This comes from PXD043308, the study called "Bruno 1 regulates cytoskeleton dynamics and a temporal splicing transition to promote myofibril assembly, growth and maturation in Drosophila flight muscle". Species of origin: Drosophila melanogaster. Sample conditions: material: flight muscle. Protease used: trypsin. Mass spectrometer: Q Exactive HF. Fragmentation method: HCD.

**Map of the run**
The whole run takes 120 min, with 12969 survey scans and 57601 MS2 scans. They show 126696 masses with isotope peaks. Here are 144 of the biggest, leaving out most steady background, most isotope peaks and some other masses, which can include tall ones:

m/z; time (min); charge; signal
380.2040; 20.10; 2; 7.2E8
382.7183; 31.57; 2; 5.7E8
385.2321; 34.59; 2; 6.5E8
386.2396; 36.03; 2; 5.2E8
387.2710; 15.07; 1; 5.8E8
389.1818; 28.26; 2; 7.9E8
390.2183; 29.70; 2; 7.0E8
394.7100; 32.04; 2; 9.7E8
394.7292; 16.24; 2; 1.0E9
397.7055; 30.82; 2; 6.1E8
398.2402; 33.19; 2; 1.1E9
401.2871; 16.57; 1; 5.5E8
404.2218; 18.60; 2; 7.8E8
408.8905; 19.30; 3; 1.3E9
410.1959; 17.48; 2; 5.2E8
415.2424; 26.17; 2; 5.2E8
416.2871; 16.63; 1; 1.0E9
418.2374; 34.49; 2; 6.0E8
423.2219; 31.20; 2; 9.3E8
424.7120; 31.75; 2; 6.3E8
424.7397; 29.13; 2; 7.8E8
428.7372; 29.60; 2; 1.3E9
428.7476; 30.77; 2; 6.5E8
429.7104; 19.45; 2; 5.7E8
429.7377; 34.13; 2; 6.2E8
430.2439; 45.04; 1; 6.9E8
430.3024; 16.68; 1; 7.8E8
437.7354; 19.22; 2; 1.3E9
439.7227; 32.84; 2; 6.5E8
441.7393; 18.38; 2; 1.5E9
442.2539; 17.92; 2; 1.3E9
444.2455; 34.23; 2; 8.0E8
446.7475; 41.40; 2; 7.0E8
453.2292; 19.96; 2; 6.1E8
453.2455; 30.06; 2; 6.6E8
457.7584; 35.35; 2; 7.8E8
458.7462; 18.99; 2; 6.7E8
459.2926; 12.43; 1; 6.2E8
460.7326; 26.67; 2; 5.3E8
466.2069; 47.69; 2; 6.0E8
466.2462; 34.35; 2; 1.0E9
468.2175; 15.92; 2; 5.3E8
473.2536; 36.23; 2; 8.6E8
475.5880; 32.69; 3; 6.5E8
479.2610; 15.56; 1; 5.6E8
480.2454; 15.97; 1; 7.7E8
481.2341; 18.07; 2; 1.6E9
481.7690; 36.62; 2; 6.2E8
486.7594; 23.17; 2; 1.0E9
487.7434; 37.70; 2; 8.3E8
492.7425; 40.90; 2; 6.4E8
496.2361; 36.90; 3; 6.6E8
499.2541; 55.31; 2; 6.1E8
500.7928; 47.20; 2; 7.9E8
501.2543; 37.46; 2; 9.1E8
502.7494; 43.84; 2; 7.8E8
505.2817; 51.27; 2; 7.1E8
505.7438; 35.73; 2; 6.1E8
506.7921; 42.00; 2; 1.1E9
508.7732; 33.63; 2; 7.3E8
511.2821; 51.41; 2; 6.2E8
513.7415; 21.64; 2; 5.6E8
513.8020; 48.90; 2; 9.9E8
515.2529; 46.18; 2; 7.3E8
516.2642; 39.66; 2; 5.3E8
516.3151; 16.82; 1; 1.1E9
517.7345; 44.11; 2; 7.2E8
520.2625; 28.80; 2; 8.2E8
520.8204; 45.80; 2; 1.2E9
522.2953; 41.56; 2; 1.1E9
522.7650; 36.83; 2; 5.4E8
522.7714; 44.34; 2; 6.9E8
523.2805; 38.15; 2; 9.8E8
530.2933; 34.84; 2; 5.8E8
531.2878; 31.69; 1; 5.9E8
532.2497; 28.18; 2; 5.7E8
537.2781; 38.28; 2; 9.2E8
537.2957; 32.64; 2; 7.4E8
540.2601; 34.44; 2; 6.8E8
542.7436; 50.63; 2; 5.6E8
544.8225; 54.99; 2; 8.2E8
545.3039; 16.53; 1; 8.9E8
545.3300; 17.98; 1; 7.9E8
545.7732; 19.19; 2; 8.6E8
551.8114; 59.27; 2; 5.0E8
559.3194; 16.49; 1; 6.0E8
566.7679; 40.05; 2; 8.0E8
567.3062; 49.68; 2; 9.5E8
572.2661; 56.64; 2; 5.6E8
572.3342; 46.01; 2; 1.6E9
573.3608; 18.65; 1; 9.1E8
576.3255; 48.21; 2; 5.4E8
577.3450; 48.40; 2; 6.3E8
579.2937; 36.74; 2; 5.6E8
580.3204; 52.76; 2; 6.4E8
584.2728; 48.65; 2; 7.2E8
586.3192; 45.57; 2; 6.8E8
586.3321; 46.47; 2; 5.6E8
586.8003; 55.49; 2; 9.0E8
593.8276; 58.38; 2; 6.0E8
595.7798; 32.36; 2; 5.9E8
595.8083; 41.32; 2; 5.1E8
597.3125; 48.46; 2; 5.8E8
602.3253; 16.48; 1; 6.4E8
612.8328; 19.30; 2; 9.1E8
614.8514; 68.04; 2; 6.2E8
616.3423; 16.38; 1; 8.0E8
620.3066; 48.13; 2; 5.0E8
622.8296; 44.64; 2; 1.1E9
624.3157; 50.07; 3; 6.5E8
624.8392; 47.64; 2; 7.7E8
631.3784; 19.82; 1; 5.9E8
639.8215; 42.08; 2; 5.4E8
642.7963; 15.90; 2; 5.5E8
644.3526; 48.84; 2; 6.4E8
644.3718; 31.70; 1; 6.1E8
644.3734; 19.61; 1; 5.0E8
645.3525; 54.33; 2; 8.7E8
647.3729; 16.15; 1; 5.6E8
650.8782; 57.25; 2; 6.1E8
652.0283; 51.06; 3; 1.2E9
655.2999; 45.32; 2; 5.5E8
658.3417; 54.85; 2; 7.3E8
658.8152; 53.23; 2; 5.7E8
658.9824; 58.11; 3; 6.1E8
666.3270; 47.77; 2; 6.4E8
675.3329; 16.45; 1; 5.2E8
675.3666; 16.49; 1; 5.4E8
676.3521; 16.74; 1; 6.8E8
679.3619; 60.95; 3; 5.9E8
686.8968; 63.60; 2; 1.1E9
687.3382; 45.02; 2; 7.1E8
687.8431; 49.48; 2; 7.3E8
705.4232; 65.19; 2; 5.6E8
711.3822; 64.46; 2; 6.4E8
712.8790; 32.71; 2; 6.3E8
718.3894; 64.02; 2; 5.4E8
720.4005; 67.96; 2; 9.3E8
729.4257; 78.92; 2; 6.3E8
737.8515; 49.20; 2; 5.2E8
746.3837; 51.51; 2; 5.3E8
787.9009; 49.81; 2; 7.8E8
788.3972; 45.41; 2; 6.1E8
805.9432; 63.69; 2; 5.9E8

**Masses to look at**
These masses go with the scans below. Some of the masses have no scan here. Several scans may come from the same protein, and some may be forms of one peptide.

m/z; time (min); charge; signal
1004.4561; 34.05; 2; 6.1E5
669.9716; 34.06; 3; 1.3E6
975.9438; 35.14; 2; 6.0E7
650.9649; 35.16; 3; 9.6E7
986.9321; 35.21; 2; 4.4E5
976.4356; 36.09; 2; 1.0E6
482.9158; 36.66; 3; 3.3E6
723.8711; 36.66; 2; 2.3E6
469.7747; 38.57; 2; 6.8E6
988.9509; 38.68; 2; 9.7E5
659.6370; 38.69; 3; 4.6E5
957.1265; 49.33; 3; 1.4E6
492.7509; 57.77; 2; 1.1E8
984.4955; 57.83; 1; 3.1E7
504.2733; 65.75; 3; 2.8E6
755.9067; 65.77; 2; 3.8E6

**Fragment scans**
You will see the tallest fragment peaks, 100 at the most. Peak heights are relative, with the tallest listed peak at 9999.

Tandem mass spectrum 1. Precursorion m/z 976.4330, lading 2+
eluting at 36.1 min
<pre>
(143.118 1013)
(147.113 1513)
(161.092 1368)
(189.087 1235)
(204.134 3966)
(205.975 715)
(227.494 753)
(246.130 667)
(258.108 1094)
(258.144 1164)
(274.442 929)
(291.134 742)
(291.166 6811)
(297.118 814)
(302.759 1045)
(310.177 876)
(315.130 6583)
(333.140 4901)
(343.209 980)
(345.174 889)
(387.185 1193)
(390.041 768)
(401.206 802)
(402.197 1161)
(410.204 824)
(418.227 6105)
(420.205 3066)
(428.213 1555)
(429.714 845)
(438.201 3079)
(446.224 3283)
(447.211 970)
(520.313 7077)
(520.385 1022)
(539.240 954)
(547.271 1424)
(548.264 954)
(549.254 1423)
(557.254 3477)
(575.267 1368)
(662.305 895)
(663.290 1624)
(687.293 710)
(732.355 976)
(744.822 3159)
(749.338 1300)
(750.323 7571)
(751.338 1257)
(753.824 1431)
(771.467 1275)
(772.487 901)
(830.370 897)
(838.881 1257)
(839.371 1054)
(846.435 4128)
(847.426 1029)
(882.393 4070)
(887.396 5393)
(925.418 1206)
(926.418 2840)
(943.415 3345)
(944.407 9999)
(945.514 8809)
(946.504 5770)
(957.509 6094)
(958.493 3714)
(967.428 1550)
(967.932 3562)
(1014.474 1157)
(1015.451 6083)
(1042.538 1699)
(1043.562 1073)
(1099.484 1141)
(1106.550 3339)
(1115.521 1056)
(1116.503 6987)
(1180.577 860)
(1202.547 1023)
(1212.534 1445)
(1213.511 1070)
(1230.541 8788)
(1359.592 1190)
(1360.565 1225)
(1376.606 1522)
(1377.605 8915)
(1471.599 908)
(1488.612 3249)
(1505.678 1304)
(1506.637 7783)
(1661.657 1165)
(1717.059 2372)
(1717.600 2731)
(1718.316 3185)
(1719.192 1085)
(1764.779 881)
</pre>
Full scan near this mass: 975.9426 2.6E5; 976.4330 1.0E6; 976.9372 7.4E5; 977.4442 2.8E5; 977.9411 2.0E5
Identified fragments: 147.113 (y1 +K); 204.134 (y2 +G); 291.166 (y3 +S); 420.205 (y4 +E); 549.254 (y5 +Q(deam)); 663.290 (y6 +N); 750.323 (y7 +S); 887.396 (y8 +H); 944.407 (y9 +G); 1015.451 (y10 +A); 1116.503 (y11 +T); 1230.541 (y12 +N); 1377.605 (y13 +F); 1506.637 (y14 +E); 753.824 (y14^2); 838.881 (y16^2 +GI); 882.393 (y17^2 +S); 189.087 (b2 +TS); 333.140 (b4 +SG); 446.224 (b5 +I); 575.267 (b6 +E); 1202.547 (b12); 402.197 (y4-H2O); 1212.534 (y12-H2O); 1213.511 (y12-NH3); 1359.592 (y13-H2O); 1360.565 (y13-NH3); 1488.612 (y14-H2O); 744.822 (y14-H2O^2); 830.370 (y16-NH3^2); 258.108 (b3-H2O); 315.130 (b4-H2O); 428.213 (b5-H2O); 557.254 (b6-H2O); 161.092 (a2); 418.227 (a5); 547.271 (a6); 967.428 (parent-H2O^2); 967.932 (parent-NH3^2); 258.144 (int(SGI)); 345.174 (int(SSGI)); 387.185 (int(SGIE))
Peptide call: TSSGIEFNTAGHSNQ(deam)ESGK, 75%; alternatively TSSGIEFNTAGHSN(deam)QESGK, 20%
From: Voltage-dependent anion-selective channel (porin, Q94920)

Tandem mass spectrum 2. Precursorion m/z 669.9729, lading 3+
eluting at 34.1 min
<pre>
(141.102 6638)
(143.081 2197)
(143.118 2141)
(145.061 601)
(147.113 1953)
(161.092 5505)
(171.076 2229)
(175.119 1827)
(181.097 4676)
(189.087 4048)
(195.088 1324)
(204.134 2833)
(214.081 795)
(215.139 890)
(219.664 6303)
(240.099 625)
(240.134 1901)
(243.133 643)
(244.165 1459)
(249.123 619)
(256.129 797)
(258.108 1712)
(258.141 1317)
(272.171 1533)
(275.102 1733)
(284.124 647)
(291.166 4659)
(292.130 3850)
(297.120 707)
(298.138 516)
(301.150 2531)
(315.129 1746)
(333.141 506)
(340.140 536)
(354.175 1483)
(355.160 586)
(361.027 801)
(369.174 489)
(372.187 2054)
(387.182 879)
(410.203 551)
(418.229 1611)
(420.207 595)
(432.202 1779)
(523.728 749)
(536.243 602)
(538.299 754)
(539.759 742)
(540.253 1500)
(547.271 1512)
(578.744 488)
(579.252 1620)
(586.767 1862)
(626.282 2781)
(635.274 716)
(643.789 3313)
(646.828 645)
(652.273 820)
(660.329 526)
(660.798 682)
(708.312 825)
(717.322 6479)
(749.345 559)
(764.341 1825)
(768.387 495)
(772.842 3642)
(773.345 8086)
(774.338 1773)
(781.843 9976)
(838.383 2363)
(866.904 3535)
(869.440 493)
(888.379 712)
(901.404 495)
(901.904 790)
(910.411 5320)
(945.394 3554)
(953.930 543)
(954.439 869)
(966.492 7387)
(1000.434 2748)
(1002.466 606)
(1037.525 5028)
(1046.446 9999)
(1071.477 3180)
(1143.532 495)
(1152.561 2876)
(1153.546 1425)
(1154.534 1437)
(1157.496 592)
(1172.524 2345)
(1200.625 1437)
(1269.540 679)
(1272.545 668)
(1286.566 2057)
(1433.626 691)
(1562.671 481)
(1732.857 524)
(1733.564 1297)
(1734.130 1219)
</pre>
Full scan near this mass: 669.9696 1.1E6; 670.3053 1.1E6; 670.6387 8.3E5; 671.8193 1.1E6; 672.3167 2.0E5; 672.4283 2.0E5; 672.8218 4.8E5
Identified fragments: 147.113 (y1 +K); 204.134 (y2 +G); 291.166 (y3 +S); 420.207 (y4 +E); 749.345 (y7 +SNQ); 1000.434 (y9 +GH(cam)); 1071.477 (y10 +A); 536.243 (y10^2); 1172.524 (y11 +T); 586.767 (y11^2); 1286.566 (y12 +N); 643.789 (y12^2); 1433.626 (y13 +F); 717.322 (y13^2); 1562.671 (y14 +E); 781.843 (y14^2); 838.383 (y15^2 +I); 866.904 (y16^2 +G); 910.411 (y17^2 +S); 953.930 (y18^2 +S); 189.087 (b2 +TS); 333.141 (b4 +SG); 1269.540 (y12-NH3); 635.274 (y12-NH3^2); 708.312 (y13-H2O^2); 772.842 (y14-H2O^2); 901.404 (y17-H2O^2); 901.904 (y17-NH3^2); 171.076 (b2-H2O); 258.108 (b3-H2O); 315.129 (b4-H2O); 161.092 (a2); 145.061 (int(SG)); 215.139 (int(IE-CO)); 243.133 (int(IE)); 954.439 (y18^2 13C)
Peptide call: TSSGIEFNTAGH(cam)SNQESGK, 70%
From: Voltage-dependent anion-selective channel (porin, Q94920), if the peptide is right

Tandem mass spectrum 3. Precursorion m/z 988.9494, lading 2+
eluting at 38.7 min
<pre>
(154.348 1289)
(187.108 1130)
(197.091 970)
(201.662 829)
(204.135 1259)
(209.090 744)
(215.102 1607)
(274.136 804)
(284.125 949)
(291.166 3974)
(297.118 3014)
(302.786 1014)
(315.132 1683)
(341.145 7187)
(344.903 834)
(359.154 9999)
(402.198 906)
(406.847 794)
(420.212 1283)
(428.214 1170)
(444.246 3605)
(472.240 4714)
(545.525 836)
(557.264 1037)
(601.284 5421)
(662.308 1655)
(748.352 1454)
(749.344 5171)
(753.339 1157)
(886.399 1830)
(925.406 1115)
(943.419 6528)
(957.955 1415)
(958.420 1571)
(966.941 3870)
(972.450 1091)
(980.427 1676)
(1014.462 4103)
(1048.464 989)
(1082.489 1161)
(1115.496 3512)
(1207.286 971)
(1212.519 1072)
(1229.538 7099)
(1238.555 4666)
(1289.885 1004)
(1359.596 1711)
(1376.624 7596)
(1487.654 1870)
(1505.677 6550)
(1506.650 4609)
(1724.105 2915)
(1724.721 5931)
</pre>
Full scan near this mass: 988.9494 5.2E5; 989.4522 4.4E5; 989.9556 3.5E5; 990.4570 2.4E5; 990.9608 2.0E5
Identified fragments: 204.135 (y2 +GK); 291.166 (y3 +S); 420.212 (y4 +E); 662.308 (y6 +NQ); 749.344 (y7 +S); 886.399 (y8 +H); 943.419 (y9 +G); 1014.462 (y10 +A); 1115.496 (y11 +T); 1229.538 (y12 +N); 1376.624 (y13 +F); 1505.677 (y14 +E); 753.339 (y14^2); 925.406 (y18^2); 215.102 (b2 +(+26)-TS); 359.154 (b4 +SG); 472.240 (b5 +I); 601.284 (b6 +E); 748.352 (b7 +F); 402.198 (y4-H2O); 1212.519 (y12-NH3); 1359.596 (y13-NH3); 1487.654 (y14-H2O); 197.091 (b2-H2O); 284.125 (b3-H2O); 341.145 (b4-H2O); 187.108 (a2); 274.136 (a3); 444.246 (a5); 980.427 (parent-NH3^2)
Peptide call: (+26)-TSSGIEFNTAGHSNQESGK, 90%
From: Voltage-dependent anion-selective channel (porin, Q94920)

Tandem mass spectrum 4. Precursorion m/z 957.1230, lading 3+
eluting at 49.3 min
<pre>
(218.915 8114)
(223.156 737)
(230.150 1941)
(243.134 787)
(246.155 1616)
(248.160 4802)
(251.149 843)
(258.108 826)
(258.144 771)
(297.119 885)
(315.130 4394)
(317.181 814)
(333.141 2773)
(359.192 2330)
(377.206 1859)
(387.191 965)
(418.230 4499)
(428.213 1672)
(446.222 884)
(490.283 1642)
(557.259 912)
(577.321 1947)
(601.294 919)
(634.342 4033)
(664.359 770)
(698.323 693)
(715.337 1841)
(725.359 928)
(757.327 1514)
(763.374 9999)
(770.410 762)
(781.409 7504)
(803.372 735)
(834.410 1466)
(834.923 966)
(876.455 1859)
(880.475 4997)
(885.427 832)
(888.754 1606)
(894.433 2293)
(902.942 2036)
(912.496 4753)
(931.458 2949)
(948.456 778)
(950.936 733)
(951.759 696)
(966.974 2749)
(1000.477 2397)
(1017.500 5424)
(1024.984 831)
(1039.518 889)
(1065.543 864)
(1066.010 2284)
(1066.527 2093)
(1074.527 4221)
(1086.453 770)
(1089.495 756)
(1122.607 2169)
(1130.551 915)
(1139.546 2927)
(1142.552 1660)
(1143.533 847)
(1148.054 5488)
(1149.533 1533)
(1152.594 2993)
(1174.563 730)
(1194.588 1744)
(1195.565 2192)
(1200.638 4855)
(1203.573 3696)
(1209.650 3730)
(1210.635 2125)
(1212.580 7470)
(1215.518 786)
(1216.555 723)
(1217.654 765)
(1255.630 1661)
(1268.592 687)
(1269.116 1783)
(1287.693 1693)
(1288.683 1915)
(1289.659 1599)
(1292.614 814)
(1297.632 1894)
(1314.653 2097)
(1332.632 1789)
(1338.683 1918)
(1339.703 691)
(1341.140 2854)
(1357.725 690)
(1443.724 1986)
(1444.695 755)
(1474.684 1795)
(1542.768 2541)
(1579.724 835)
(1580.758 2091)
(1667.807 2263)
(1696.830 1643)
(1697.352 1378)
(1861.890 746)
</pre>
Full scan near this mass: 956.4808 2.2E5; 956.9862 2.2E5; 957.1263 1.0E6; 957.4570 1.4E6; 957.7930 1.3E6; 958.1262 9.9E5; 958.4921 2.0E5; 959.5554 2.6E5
Identified fragments: 248.160 (y2 +TK); 377.206 (y3 +E); 490.283 (y4 +L); 577.321 (y5 +S); 634.342 (y6 +G); 781.409 (y7 +F); 880.475 (y8 +V); 1122.607 (y10 +GK(cam)); 1209.650 (y11 +S); 1338.683 (y12 +E); 1667.807 (y15 +SNQ); 834.410 (y15^2); 902.942 (y16^2 +H); 1861.890 (y17 +G); 931.458 (y17^2); 966.974 (y18^2 +A); 1017.500 (y19^2 +T); 1074.527 (y20^2 +N); 1148.054 (y21^2 +F); 1212.580 (y22^2 +E); 1269.116 (y23^2 +I); 1297.632 (y24^2 +G); 1341.140 (y25^2 +S); 333.141 (b4); 446.222 (b5 +I); 230.150 (y2-H2O); 359.192 (y3-H2O); 725.359 (y13-NH3^2); 894.433 (y16-NH3^2); 1066.010 (y20-NH3^2); 1139.546 (y21-NH3^2); 1203.573 (y22-H2O^2); 1332.632 (y25-NH3^2); 258.108 (b3-H2O); 315.130 (b4-H2O); 428.213 (b5-H2O); 557.259 (b6-H2O); 757.327 (b15-H2O^2); 418.230 (a5); 243.134 (int(IE)); 258.144 (int(SGI))
Peptide call: TSSGIEFNTAGHSNQESGK(cam)VFGSLETK, 75%
From: Voltage-dependent anion-selective channel (porin, Q94920), if the peptide is right

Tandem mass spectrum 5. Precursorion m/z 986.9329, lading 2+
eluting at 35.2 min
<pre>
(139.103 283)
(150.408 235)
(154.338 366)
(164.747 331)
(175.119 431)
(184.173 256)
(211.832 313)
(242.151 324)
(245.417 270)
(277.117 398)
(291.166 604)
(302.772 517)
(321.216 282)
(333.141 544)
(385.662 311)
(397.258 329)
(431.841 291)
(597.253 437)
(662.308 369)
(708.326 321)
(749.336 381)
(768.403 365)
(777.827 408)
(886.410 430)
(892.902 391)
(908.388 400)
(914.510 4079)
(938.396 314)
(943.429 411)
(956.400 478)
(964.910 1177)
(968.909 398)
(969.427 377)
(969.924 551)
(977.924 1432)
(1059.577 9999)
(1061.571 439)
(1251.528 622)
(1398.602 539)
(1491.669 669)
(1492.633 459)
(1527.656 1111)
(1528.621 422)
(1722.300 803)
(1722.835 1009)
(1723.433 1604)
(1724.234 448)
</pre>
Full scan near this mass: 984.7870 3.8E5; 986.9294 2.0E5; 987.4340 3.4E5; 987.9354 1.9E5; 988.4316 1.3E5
Relative to scan 3, the neutral mass is about 4.03 Da lighter. The peaks in common include scan 3's y3, y6, y7, y8 and y9. Shifted by that mass: that scan's b6 to 597.253.
Identified fragments: 291.166 (y3 +SGK); 662.308 (y6 +NQE); 749.336 (y7 +S); 886.410 (y8 +H); 943.429 (y9 +G); 1527.656 (y14); 892.902 (y17^2 +SGI); 333.141 (b4); 597.253 (b6 +IE(na)); 977.924 (parent-H2O^2)
Peptide call: TSSGIEFNTAGHSNQESGK with a sodium ion in place of a proton (+21.982 Da); the site is not settled, 90%
From: Voltage-dependent anion-selective channel (porin, Q94920)

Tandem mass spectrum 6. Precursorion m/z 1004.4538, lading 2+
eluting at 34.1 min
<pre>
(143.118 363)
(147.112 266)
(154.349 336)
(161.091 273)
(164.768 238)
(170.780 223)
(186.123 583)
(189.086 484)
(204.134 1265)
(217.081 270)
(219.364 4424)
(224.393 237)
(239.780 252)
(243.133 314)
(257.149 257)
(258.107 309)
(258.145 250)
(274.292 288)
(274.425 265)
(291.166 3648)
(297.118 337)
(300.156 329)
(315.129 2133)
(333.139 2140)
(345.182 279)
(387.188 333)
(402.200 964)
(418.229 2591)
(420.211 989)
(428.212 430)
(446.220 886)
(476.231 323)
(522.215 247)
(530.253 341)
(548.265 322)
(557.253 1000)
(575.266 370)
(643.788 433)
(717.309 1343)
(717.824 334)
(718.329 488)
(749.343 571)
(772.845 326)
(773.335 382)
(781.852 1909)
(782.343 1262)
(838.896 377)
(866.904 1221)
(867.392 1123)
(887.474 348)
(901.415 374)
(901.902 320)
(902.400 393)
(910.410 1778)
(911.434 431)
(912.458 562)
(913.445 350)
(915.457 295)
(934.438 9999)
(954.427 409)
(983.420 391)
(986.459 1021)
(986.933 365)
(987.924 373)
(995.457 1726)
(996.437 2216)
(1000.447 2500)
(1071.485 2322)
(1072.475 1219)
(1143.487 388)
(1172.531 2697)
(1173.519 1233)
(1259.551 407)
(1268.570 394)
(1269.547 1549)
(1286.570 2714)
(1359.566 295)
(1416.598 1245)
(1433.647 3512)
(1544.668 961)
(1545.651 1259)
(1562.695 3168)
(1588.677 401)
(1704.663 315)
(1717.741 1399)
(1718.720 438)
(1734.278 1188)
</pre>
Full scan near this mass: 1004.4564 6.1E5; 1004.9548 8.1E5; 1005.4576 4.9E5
Relative to scan 3, this peptide measures about 31.01 Da heavier. Recurring here: that scan's y2, y3, y4 and y7.
Identified fragments: 147.112 (y1 +K); 204.134 (y2 +G); 291.166 (y3 +S); 420.211 (y4 +E); 548.265 (y5 +Q); 749.343 (y7 +SN); 1000.447 (y9 +GH(cam)); 1071.485 (y10 +A); 1172.531 (y11 +T); 1286.570 (y12 +N); 643.788 (y12^2); 1433.647 (y13 +F); 1562.695 (y14 +E); 781.852 (y14^2); 866.904 (y16^2 +GI); 910.410 (y17^2 +S); 189.086 (b2 +TS); 333.139 (b4 +SG); 446.220 (b5 +I); 575.266 (b6 +E); 1259.551 (b12); 1588.677 (b15 +SNQ); 1717.741 (b16 +E); 186.123 (y2-H2O); 402.200 (y4-H2O); 530.253 (y5-H2O); 983.420 (y9-NH3); 1268.570 (y12-H2O); 1269.547 (y12-NH3); 1416.598 (y13-NH3); 1544.668 (y14-H2O); 1545.651 (y14-NH3); 772.845 (y14-H2O^2); 773.335 (y14-NH3^2); 901.415 (y17-H2O^2); 901.902 (y17-NH3^2); 258.107 (b3-H2O); 315.129 (b4-H2O); 428.212 (b5-H2O); 557.253 (b6-H2O); 161.091 (a2); 418.229 (a5); 995.457 (parent-H2O^2); 217.081 (int(ES)); 243.133 (int(IE)); 258.145 (int(SGI)); 300.156 (int(GIE)); 387.188 (int(SGIE)); 902.400 (y17-NH3^2 13C)
Peptide call: TSSGIEFNTAGH(cam)SNQESGK, 75%
From: Voltage-dependent anion-selective channel (porin, Q94920), if the peptide is right

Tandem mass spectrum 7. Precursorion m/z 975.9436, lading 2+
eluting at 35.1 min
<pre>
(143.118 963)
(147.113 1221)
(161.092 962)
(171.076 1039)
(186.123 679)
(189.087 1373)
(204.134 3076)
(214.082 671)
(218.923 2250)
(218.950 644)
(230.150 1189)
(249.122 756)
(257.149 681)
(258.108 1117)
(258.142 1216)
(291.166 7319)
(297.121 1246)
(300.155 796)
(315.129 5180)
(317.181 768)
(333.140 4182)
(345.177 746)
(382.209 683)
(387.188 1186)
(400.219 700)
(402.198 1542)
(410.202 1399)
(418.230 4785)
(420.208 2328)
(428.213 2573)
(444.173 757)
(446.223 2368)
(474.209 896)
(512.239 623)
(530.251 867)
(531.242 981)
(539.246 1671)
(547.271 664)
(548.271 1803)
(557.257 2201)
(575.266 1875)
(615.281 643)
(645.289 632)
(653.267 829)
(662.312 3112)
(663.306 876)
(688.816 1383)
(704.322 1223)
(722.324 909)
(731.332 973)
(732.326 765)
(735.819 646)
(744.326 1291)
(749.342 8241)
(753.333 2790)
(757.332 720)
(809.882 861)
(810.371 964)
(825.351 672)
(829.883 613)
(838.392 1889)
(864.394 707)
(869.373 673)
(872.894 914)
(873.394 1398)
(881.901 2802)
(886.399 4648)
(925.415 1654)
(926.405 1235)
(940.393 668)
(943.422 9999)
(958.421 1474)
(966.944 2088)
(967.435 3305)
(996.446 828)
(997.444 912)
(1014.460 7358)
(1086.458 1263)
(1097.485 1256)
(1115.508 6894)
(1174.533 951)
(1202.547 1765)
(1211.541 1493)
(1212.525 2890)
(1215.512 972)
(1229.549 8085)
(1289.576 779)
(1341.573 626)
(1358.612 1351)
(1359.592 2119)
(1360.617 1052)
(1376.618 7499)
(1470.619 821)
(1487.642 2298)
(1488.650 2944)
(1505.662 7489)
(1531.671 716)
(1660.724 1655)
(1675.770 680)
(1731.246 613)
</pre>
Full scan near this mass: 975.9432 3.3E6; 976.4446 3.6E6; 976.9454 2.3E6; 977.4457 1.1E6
Relative to scan 5, the neutral mass is about 21.98 Da lighter. Recurring here: that scan's b4, y3, y6, y7, y8 and y9. Moved by the same mass, divided by the ion's charge: that scan's b6 to 575.266, y14 to 1505.662, y17^2 to 881.901.
Identified fragments: 147.113 (y1 +K); 204.134 (y2 +G); 291.166 (y3 +S); 420.208 (y4 +E); 548.271 (y5 +Q); 662.312 (y6 +N); 749.342 (y7 +S); 886.399 (y8 +H); 943.422 (y9 +G); 1014.460 (y10 +A); 1115.508 (y11 +T); 1229.549 (y12 +N); 615.281 (y12^2); 1376.618 (y13 +F); 688.816 (y13^2); 1505.662 (y14 +E); 753.333 (y14^2); 809.882 (y15^2 +I); 1675.770 (y16 +G); 838.392 (y16^2); 881.901 (y17^2 +S); 925.415 (y18^2 +S); 189.087 (b2 +TS); 333.140 (b4 +SG); 446.223 (b5 +I); 575.266 (b6 +E); 1202.547 (b12); 1289.576 (b13 +S); 645.289 (b13^2); 1531.671 (b15 +NQ); 1660.724 (b16 +E); 186.123 (y2-H2O); 402.198 (y4-H2O); 530.251 (y5-H2O); 531.242 (y5-NH3); 731.332 (y7-H2O); 869.373 (y8-NH3); 926.405 (y9-NH3); 996.446 (y10-H2O); 997.444 (y10-NH3); 1097.485 (y11-H2O); 1211.541 (y12-H2O); 1212.525 (y12-NH3); 1358.612 (y13-H2O); 1359.592 (y13-NH3); 1487.642 (y14-H2O); 1488.650 (y14-NH3); 744.326 (y14-H2O^2); 829.883 (y16-NH3^2); 872.894 (y17-H2O^2); 873.394 (y17-NH3^2); 171.076 (b2-H2O); 258.108 (b3-H2O); 315.129 (b4-H2O); 428.213 (b5-H2O); 557.257 (b6-H2O); 704.322 (b7-H2O); 757.332 (b15-H2O^2); 161.092 (a2); 418.230 (a5); 547.271 (a6); 966.944 (parent-H2O^2); 967.435 (parent-NH3^2); 258.142 (int(SGI)); 300.155 (int(GIE)); 345.177 (int(SSGI)); 387.188 (int(SGIE))
Peptide call: TSSGIEFNTAGHSNQESGK, 99%
From: Voltage-dependent anion-selective channel (porin, Q94920)

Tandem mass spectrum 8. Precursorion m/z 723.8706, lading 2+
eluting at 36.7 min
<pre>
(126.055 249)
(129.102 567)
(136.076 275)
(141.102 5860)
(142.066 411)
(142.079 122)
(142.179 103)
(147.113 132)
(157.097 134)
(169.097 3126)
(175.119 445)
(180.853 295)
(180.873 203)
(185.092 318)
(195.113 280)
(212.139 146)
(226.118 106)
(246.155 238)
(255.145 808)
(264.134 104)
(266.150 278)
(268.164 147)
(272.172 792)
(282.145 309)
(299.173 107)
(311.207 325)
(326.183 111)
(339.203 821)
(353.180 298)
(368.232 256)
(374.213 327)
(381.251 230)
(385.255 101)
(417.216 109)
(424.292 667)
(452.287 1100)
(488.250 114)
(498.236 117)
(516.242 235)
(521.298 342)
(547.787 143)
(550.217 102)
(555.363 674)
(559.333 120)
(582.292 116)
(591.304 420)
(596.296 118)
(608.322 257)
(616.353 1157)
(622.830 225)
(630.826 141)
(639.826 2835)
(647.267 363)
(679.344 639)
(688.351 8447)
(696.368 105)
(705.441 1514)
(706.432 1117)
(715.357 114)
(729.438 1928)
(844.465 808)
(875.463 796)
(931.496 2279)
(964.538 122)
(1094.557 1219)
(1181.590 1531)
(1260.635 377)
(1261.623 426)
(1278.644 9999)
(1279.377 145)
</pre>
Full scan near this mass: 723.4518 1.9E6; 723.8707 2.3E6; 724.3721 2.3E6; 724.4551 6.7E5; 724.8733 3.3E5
Identified fragments: 175.119 (y1 +R); 246.155 (y2 +A); 374.213 (y3 +Q); 559.333 (y4 +K(cam)); 616.353 (y5 +G); 729.438 (y6 +L); 844.465 (y7 +D); 931.496 (y8 +S); 1094.557 (y9 +Y); 547.787 (y9^2); 1181.590 (y10 +S); 591.304 (y10^2); 1278.644 (y11 +P); 639.826 (y11^2); 688.351 (y12^2 +P); 169.097 (b2 +AP); 266.150 (b3 +P); 353.180 (b4 +S); 516.242 (b5 +Y); 582.292 (y10-H2O^2); 1260.635 (y11-H2O); 1261.623 (y11-NH3); 630.826 (y11-H2O^2); 679.344 (y12-H2O^2); 498.236 (b5-H2O); 141.102 (a2); 488.250 (a5); 715.357 (parent-NH3^2); 157.097 (int(PS-CO)); 185.092 (int(PS)); 195.113 (int(PP)); 264.134 (int(PPS-H2O)); 282.145 (int(PPS)); 550.217 (int(PSYSD)); 647.267 (int(PPSYSD)); 136.076 (imm. Y)
Peptide call: APPSYSDLGK(cam)QAR, 90%
From: Voltage-dependent anion-selective channel (porin, Q94920)

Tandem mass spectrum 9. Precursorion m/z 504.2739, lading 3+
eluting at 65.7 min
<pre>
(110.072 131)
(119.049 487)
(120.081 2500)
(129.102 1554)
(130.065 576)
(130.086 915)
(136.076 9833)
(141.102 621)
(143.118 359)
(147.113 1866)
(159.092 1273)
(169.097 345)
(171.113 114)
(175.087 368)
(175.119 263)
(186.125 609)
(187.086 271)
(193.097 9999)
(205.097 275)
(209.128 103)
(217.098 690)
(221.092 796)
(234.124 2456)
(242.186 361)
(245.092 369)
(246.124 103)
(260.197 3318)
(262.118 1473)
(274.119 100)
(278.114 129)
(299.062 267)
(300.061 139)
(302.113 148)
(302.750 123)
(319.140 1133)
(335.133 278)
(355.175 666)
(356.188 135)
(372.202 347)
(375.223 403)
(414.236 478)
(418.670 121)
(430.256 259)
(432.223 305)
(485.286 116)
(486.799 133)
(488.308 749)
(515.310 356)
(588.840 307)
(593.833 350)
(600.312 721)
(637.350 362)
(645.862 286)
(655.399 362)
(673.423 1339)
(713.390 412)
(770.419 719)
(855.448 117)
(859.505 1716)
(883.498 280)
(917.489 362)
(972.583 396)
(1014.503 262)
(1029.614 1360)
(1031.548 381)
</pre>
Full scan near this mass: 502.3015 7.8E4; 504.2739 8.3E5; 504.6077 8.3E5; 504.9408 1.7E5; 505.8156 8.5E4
Identified fragments: 147.113 (y1 +K); 260.197 (y2 +L); 375.223 (y3 +D); 488.308 (y4 +L); 673.423 (y5 +K(cam)); 859.505 (y6 +W); 430.256 (y6^2); 972.583 (y7 +L); 486.799 (y7^2); 1029.614 (y8 +G); 515.310 (y8^2); 588.840 (y9^2 +F); 645.862 (y10^2 +N); 221.092 (b2 +GY); 335.133 (b3 +N); 129.102 (y1-H2O); 130.086 (y1-NH3); 242.186 (y2-H2O); 637.350 (y10-NH3^2); 193.097 (a2); 143.118 (int(GL-CO)); 171.113 (int(GL)); 205.097 (int(FG)); 234.124 (int(NF-CO)); 262.118 (int(NF)); 278.114 (int(YN)); 319.140 (int(NFG)); 372.202 (int(WK(cam))); 414.236 (int(K(cam)LD)); 432.223 (int(NFGL)); 485.286 (int(LWK(cam))); 600.312 (int(WK(cam)LD)); 120.081 (imm. F); 136.076 (imm. Y); 159.092 (imm. W)
Peptide call: GYNFGLWK(cam)LDLK, 90%
From: Voltage-dependent anion-selective channel (porin, Q94920)

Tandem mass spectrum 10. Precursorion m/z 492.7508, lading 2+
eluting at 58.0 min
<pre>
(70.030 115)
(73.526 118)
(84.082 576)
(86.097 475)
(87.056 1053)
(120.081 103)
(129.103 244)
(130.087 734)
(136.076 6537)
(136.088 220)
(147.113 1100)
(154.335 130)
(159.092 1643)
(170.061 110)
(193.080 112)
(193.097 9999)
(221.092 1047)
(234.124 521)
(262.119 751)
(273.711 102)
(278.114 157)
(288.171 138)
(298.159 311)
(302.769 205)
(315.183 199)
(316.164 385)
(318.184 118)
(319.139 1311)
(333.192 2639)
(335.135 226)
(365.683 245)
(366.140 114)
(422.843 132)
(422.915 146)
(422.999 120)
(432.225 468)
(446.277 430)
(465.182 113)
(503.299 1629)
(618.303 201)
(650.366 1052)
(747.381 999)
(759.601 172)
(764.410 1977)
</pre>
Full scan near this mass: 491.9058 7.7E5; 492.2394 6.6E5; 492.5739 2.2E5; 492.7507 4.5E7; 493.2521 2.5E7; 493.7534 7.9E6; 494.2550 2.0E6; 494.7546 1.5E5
Compared with scan 9, the neutral mass is about 526.31 Da lighter. Shared peaks include scan 9's b2, b3 and y1. Shifted by that mass: that scan's y6 to 333.192 (y2 here), y7 to 446.277 (y3 here), y8 to 503.299 (y4 here).
Identified fragments: 147.113 (y1 +K); 333.192 (y2 +W); 446.277 (y3 +L); 503.299 (y4 +G); 650.366 (y5 +F); 764.410 (y6 +N); 221.092 (b2 +GY); 335.135 (b3 +N); 129.103 (y1-H2O); 130.087 (y1-NH3); 315.183 (y2-H2O); 316.164 (y2-NH3); 747.381 (y6-NH3); 465.182 (b4-NH3); 193.097 (a2); 234.124 (int(NF-CO)); 262.119 (int(NF)); 278.114 (int(YN)); 319.139 (int(NFG)); 432.225 (int(NFGL)); 84.082 (imm. K-NH3); 86.097 (imm. L/I); 87.056 (imm. N); 120.081 (imm. F); 136.076 (imm. Y); 159.092 (imm. W)
Peptide call: GYNFGLWK, 99%
From: Voltage-dependent anion-selective channel (porin, Q94920)

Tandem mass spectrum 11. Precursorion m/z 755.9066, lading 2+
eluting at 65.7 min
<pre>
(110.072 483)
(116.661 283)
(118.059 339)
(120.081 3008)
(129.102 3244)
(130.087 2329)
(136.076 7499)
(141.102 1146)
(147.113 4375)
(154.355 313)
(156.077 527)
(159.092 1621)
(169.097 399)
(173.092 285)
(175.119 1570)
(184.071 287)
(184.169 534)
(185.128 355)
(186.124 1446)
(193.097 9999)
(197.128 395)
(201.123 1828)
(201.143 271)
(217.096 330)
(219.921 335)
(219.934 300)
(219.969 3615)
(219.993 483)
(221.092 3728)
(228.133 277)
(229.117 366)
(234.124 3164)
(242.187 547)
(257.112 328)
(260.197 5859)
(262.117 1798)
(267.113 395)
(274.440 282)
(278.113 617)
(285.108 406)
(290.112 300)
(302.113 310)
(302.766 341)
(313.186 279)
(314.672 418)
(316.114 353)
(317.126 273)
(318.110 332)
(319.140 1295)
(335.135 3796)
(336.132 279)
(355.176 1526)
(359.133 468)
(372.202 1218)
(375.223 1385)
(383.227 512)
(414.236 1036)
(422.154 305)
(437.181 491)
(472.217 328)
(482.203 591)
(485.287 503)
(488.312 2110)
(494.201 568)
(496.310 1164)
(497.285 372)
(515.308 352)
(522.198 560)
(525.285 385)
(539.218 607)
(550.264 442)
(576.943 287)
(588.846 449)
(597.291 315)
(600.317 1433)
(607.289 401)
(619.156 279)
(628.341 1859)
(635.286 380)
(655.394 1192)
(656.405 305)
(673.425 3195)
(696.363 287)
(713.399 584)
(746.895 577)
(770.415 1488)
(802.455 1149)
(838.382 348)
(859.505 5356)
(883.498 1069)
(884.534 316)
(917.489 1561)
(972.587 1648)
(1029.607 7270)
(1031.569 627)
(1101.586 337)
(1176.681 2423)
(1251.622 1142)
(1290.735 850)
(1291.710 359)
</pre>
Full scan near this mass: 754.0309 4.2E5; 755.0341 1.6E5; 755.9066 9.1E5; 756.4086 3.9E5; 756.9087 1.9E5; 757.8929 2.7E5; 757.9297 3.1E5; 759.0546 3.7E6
Same neutral mass as scan 9, in a different charge state and at about the same time. The peaks in common include that scan's y3, y4, y5, y6, y7, y8, y8^2 and y9^2.
Identified fragments: 147.113 (y1 +K); 260.197 (y2 +L); 375.223 (y3 +D); 488.312 (y4 +L); 673.425 (y5 +K(cam)); 859.505 (y6 +W); 972.587 (y7 +L); 1029.607 (y8 +G); 515.308 (y8^2); 1176.681 (y9 +F); 588.846 (y9^2); 221.092 (b2 +GY); 335.135 (b3 +N); 482.203 (b4 +F); 838.382 (b7 +GLW); 1251.622 (b10 +K(cam)LD); 129.102 (y1-H2O); 130.087 (y1-NH3); 242.187 (y2-H2O); 656.405 (y5-NH3); 317.126 (b3-H2O); 318.110 (b3-NH3); 522.198 (b5-NH3); 635.286 (b6-NH3); 193.097 (a2); 746.895 (parent-H2O^2); 201.123 (int(LD-CO)); 229.117 (int(LD)); 234.124 (int(NF-CO)); 262.117 (int(NF)); 278.113 (int(YN)); 319.140 (int(NFG)); 372.202 (int(WK(cam))); 414.236 (int(K(cam)LD)); 485.287 (int(LWK(cam))); 600.317 (int(WK(cam)LD)); 120.081 (imm. F); 136.076 (imm. Y); 159.092 (imm. W)
Peptide call: GYNFGLWK(cam)LDLK, 90%
From: Voltage-dependent anion-selective channel (porin, Q94920)

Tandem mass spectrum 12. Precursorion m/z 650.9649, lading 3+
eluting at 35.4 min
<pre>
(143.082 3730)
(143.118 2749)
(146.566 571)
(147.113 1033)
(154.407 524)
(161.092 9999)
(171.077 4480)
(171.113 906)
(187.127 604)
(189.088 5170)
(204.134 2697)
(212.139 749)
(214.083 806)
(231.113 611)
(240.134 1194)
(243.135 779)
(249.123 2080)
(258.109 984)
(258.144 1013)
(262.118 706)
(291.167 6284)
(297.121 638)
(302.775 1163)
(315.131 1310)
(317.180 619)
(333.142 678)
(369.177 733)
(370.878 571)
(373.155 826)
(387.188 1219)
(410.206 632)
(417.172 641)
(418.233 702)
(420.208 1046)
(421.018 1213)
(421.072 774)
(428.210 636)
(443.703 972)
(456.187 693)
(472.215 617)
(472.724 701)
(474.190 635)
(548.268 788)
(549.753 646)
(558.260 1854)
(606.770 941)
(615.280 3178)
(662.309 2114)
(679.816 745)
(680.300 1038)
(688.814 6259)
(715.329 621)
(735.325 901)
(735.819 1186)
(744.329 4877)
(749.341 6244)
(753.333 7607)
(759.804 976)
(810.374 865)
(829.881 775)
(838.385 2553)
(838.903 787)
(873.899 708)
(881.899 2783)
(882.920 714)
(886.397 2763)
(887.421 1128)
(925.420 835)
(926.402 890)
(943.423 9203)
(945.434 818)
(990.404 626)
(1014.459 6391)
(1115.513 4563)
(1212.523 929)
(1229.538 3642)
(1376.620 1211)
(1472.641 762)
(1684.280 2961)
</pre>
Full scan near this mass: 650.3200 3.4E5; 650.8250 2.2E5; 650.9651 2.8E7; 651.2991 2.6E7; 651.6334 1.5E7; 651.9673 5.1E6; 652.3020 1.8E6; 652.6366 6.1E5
The same neutral mass as scan 7, in a different charge state and at about the same time. The peaks in common include scan 7's y12, y12^2, y13, y13^2, y14^2, y16^2, y17^2 and y18^2.
Identified fragments: 147.113 (y1 +K); 204.134 (y2 +G); 291.167 (y3 +S); 420.208 (y4 +E); 548.268 (y5 +Q); 662.309 (y6 +N); 749.341 (y7 +S); 886.397 (y8 +H); 443.703 (y8^2); 943.423 (y9 +G); 472.215 (y9^2); 1014.459 (y10 +A); 1115.513 (y11 +T); 558.260 (y11^2); 1229.538 (y12 +N); 615.280 (y12^2); 1376.620 (y13 +F); 688.814 (y13^2); 753.333 (y14^2 +E); 838.385 (y16^2 +GI); 881.899 (y17^2 +S); 925.420 (y18^2 +S); 189.088 (b2 +TS); 333.142 (b4 +SG); 926.402 (y9-NH3); 1212.523 (y12-NH3); 606.770 (y12-NH3^2); 679.816 (y13-H2O^2); 680.300 (y13-NH3^2); 744.329 (y14-H2O^2); 829.881 (y16-NH3^2); 171.077 (b2-H2O); 258.109 (b3-H2O); 315.131 (b4-H2O); 428.210 (b5-H2O); 161.092 (a2); 143.118 (int(GI-CO)); 171.113 (int(GI)); 240.134 (int(SGI-H2O)); 243.135 (int(IE)); 258.144 (int(SGI)); 262.118 (int(FN)); 387.188 (int(SGIE))
Peptide call: TSSGIEFNTAGHSNQESGK, 99%
From: Voltage-dependent anion-selective channel (porin, Q94920)

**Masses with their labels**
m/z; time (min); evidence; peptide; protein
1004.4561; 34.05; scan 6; TSSGIEFNTAGH(cam)SNQESGK (uncertain); porin, if the peptide is right
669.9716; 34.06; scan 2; TSSGIEFNTAGH(cam)SNQESGK (uncertain); porin, if the peptide is right
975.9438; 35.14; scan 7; TSSGIEFNTAGHSNQESGK; porin
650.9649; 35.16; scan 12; TSSGIEFNTAGHSNQESGK; porin
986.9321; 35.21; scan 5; TSSGIEFNTAGHSNQESGK with a sodium ion in place of a proton (+21.982 Da); the site is not settled; porin
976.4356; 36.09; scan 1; TSSGIEFNTAGHSNQ(deam)ESGK (site uncertain); porin
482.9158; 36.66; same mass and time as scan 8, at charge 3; APPSYSDLGK(cam)QAR; porin
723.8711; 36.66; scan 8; APPSYSDLGK(cam)QAR; porin
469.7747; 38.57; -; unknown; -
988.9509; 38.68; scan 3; (+26)-TSSGIEFNTAGHSNQESGK; porin
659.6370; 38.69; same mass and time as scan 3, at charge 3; (+26)-TSSGIEFNTAGHSNQESGK; porin
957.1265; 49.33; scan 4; TSSGIEFNTAGHSNQESGK(cam)VFGSLETK (uncertain); porin, if the peptide is right
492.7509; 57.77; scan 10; GYNFGLWK; porin
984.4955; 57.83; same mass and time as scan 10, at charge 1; GYNFGLWK; porin
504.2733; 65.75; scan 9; GYNFGLWK(cam)LDLK; porin
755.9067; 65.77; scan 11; GYNFGLWK(cam)LDLK; porin

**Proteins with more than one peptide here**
- Scans 1, 3, 5, 7, 8, 9, 10, 11 and 12: 4 peptides of Voltage-dependent anion-selective channel (porin, Q94920). These scans cover residues 2-14, 20-31 and 34-52 of its 282 residues. Scans 2, 4 and 6 may belong here too.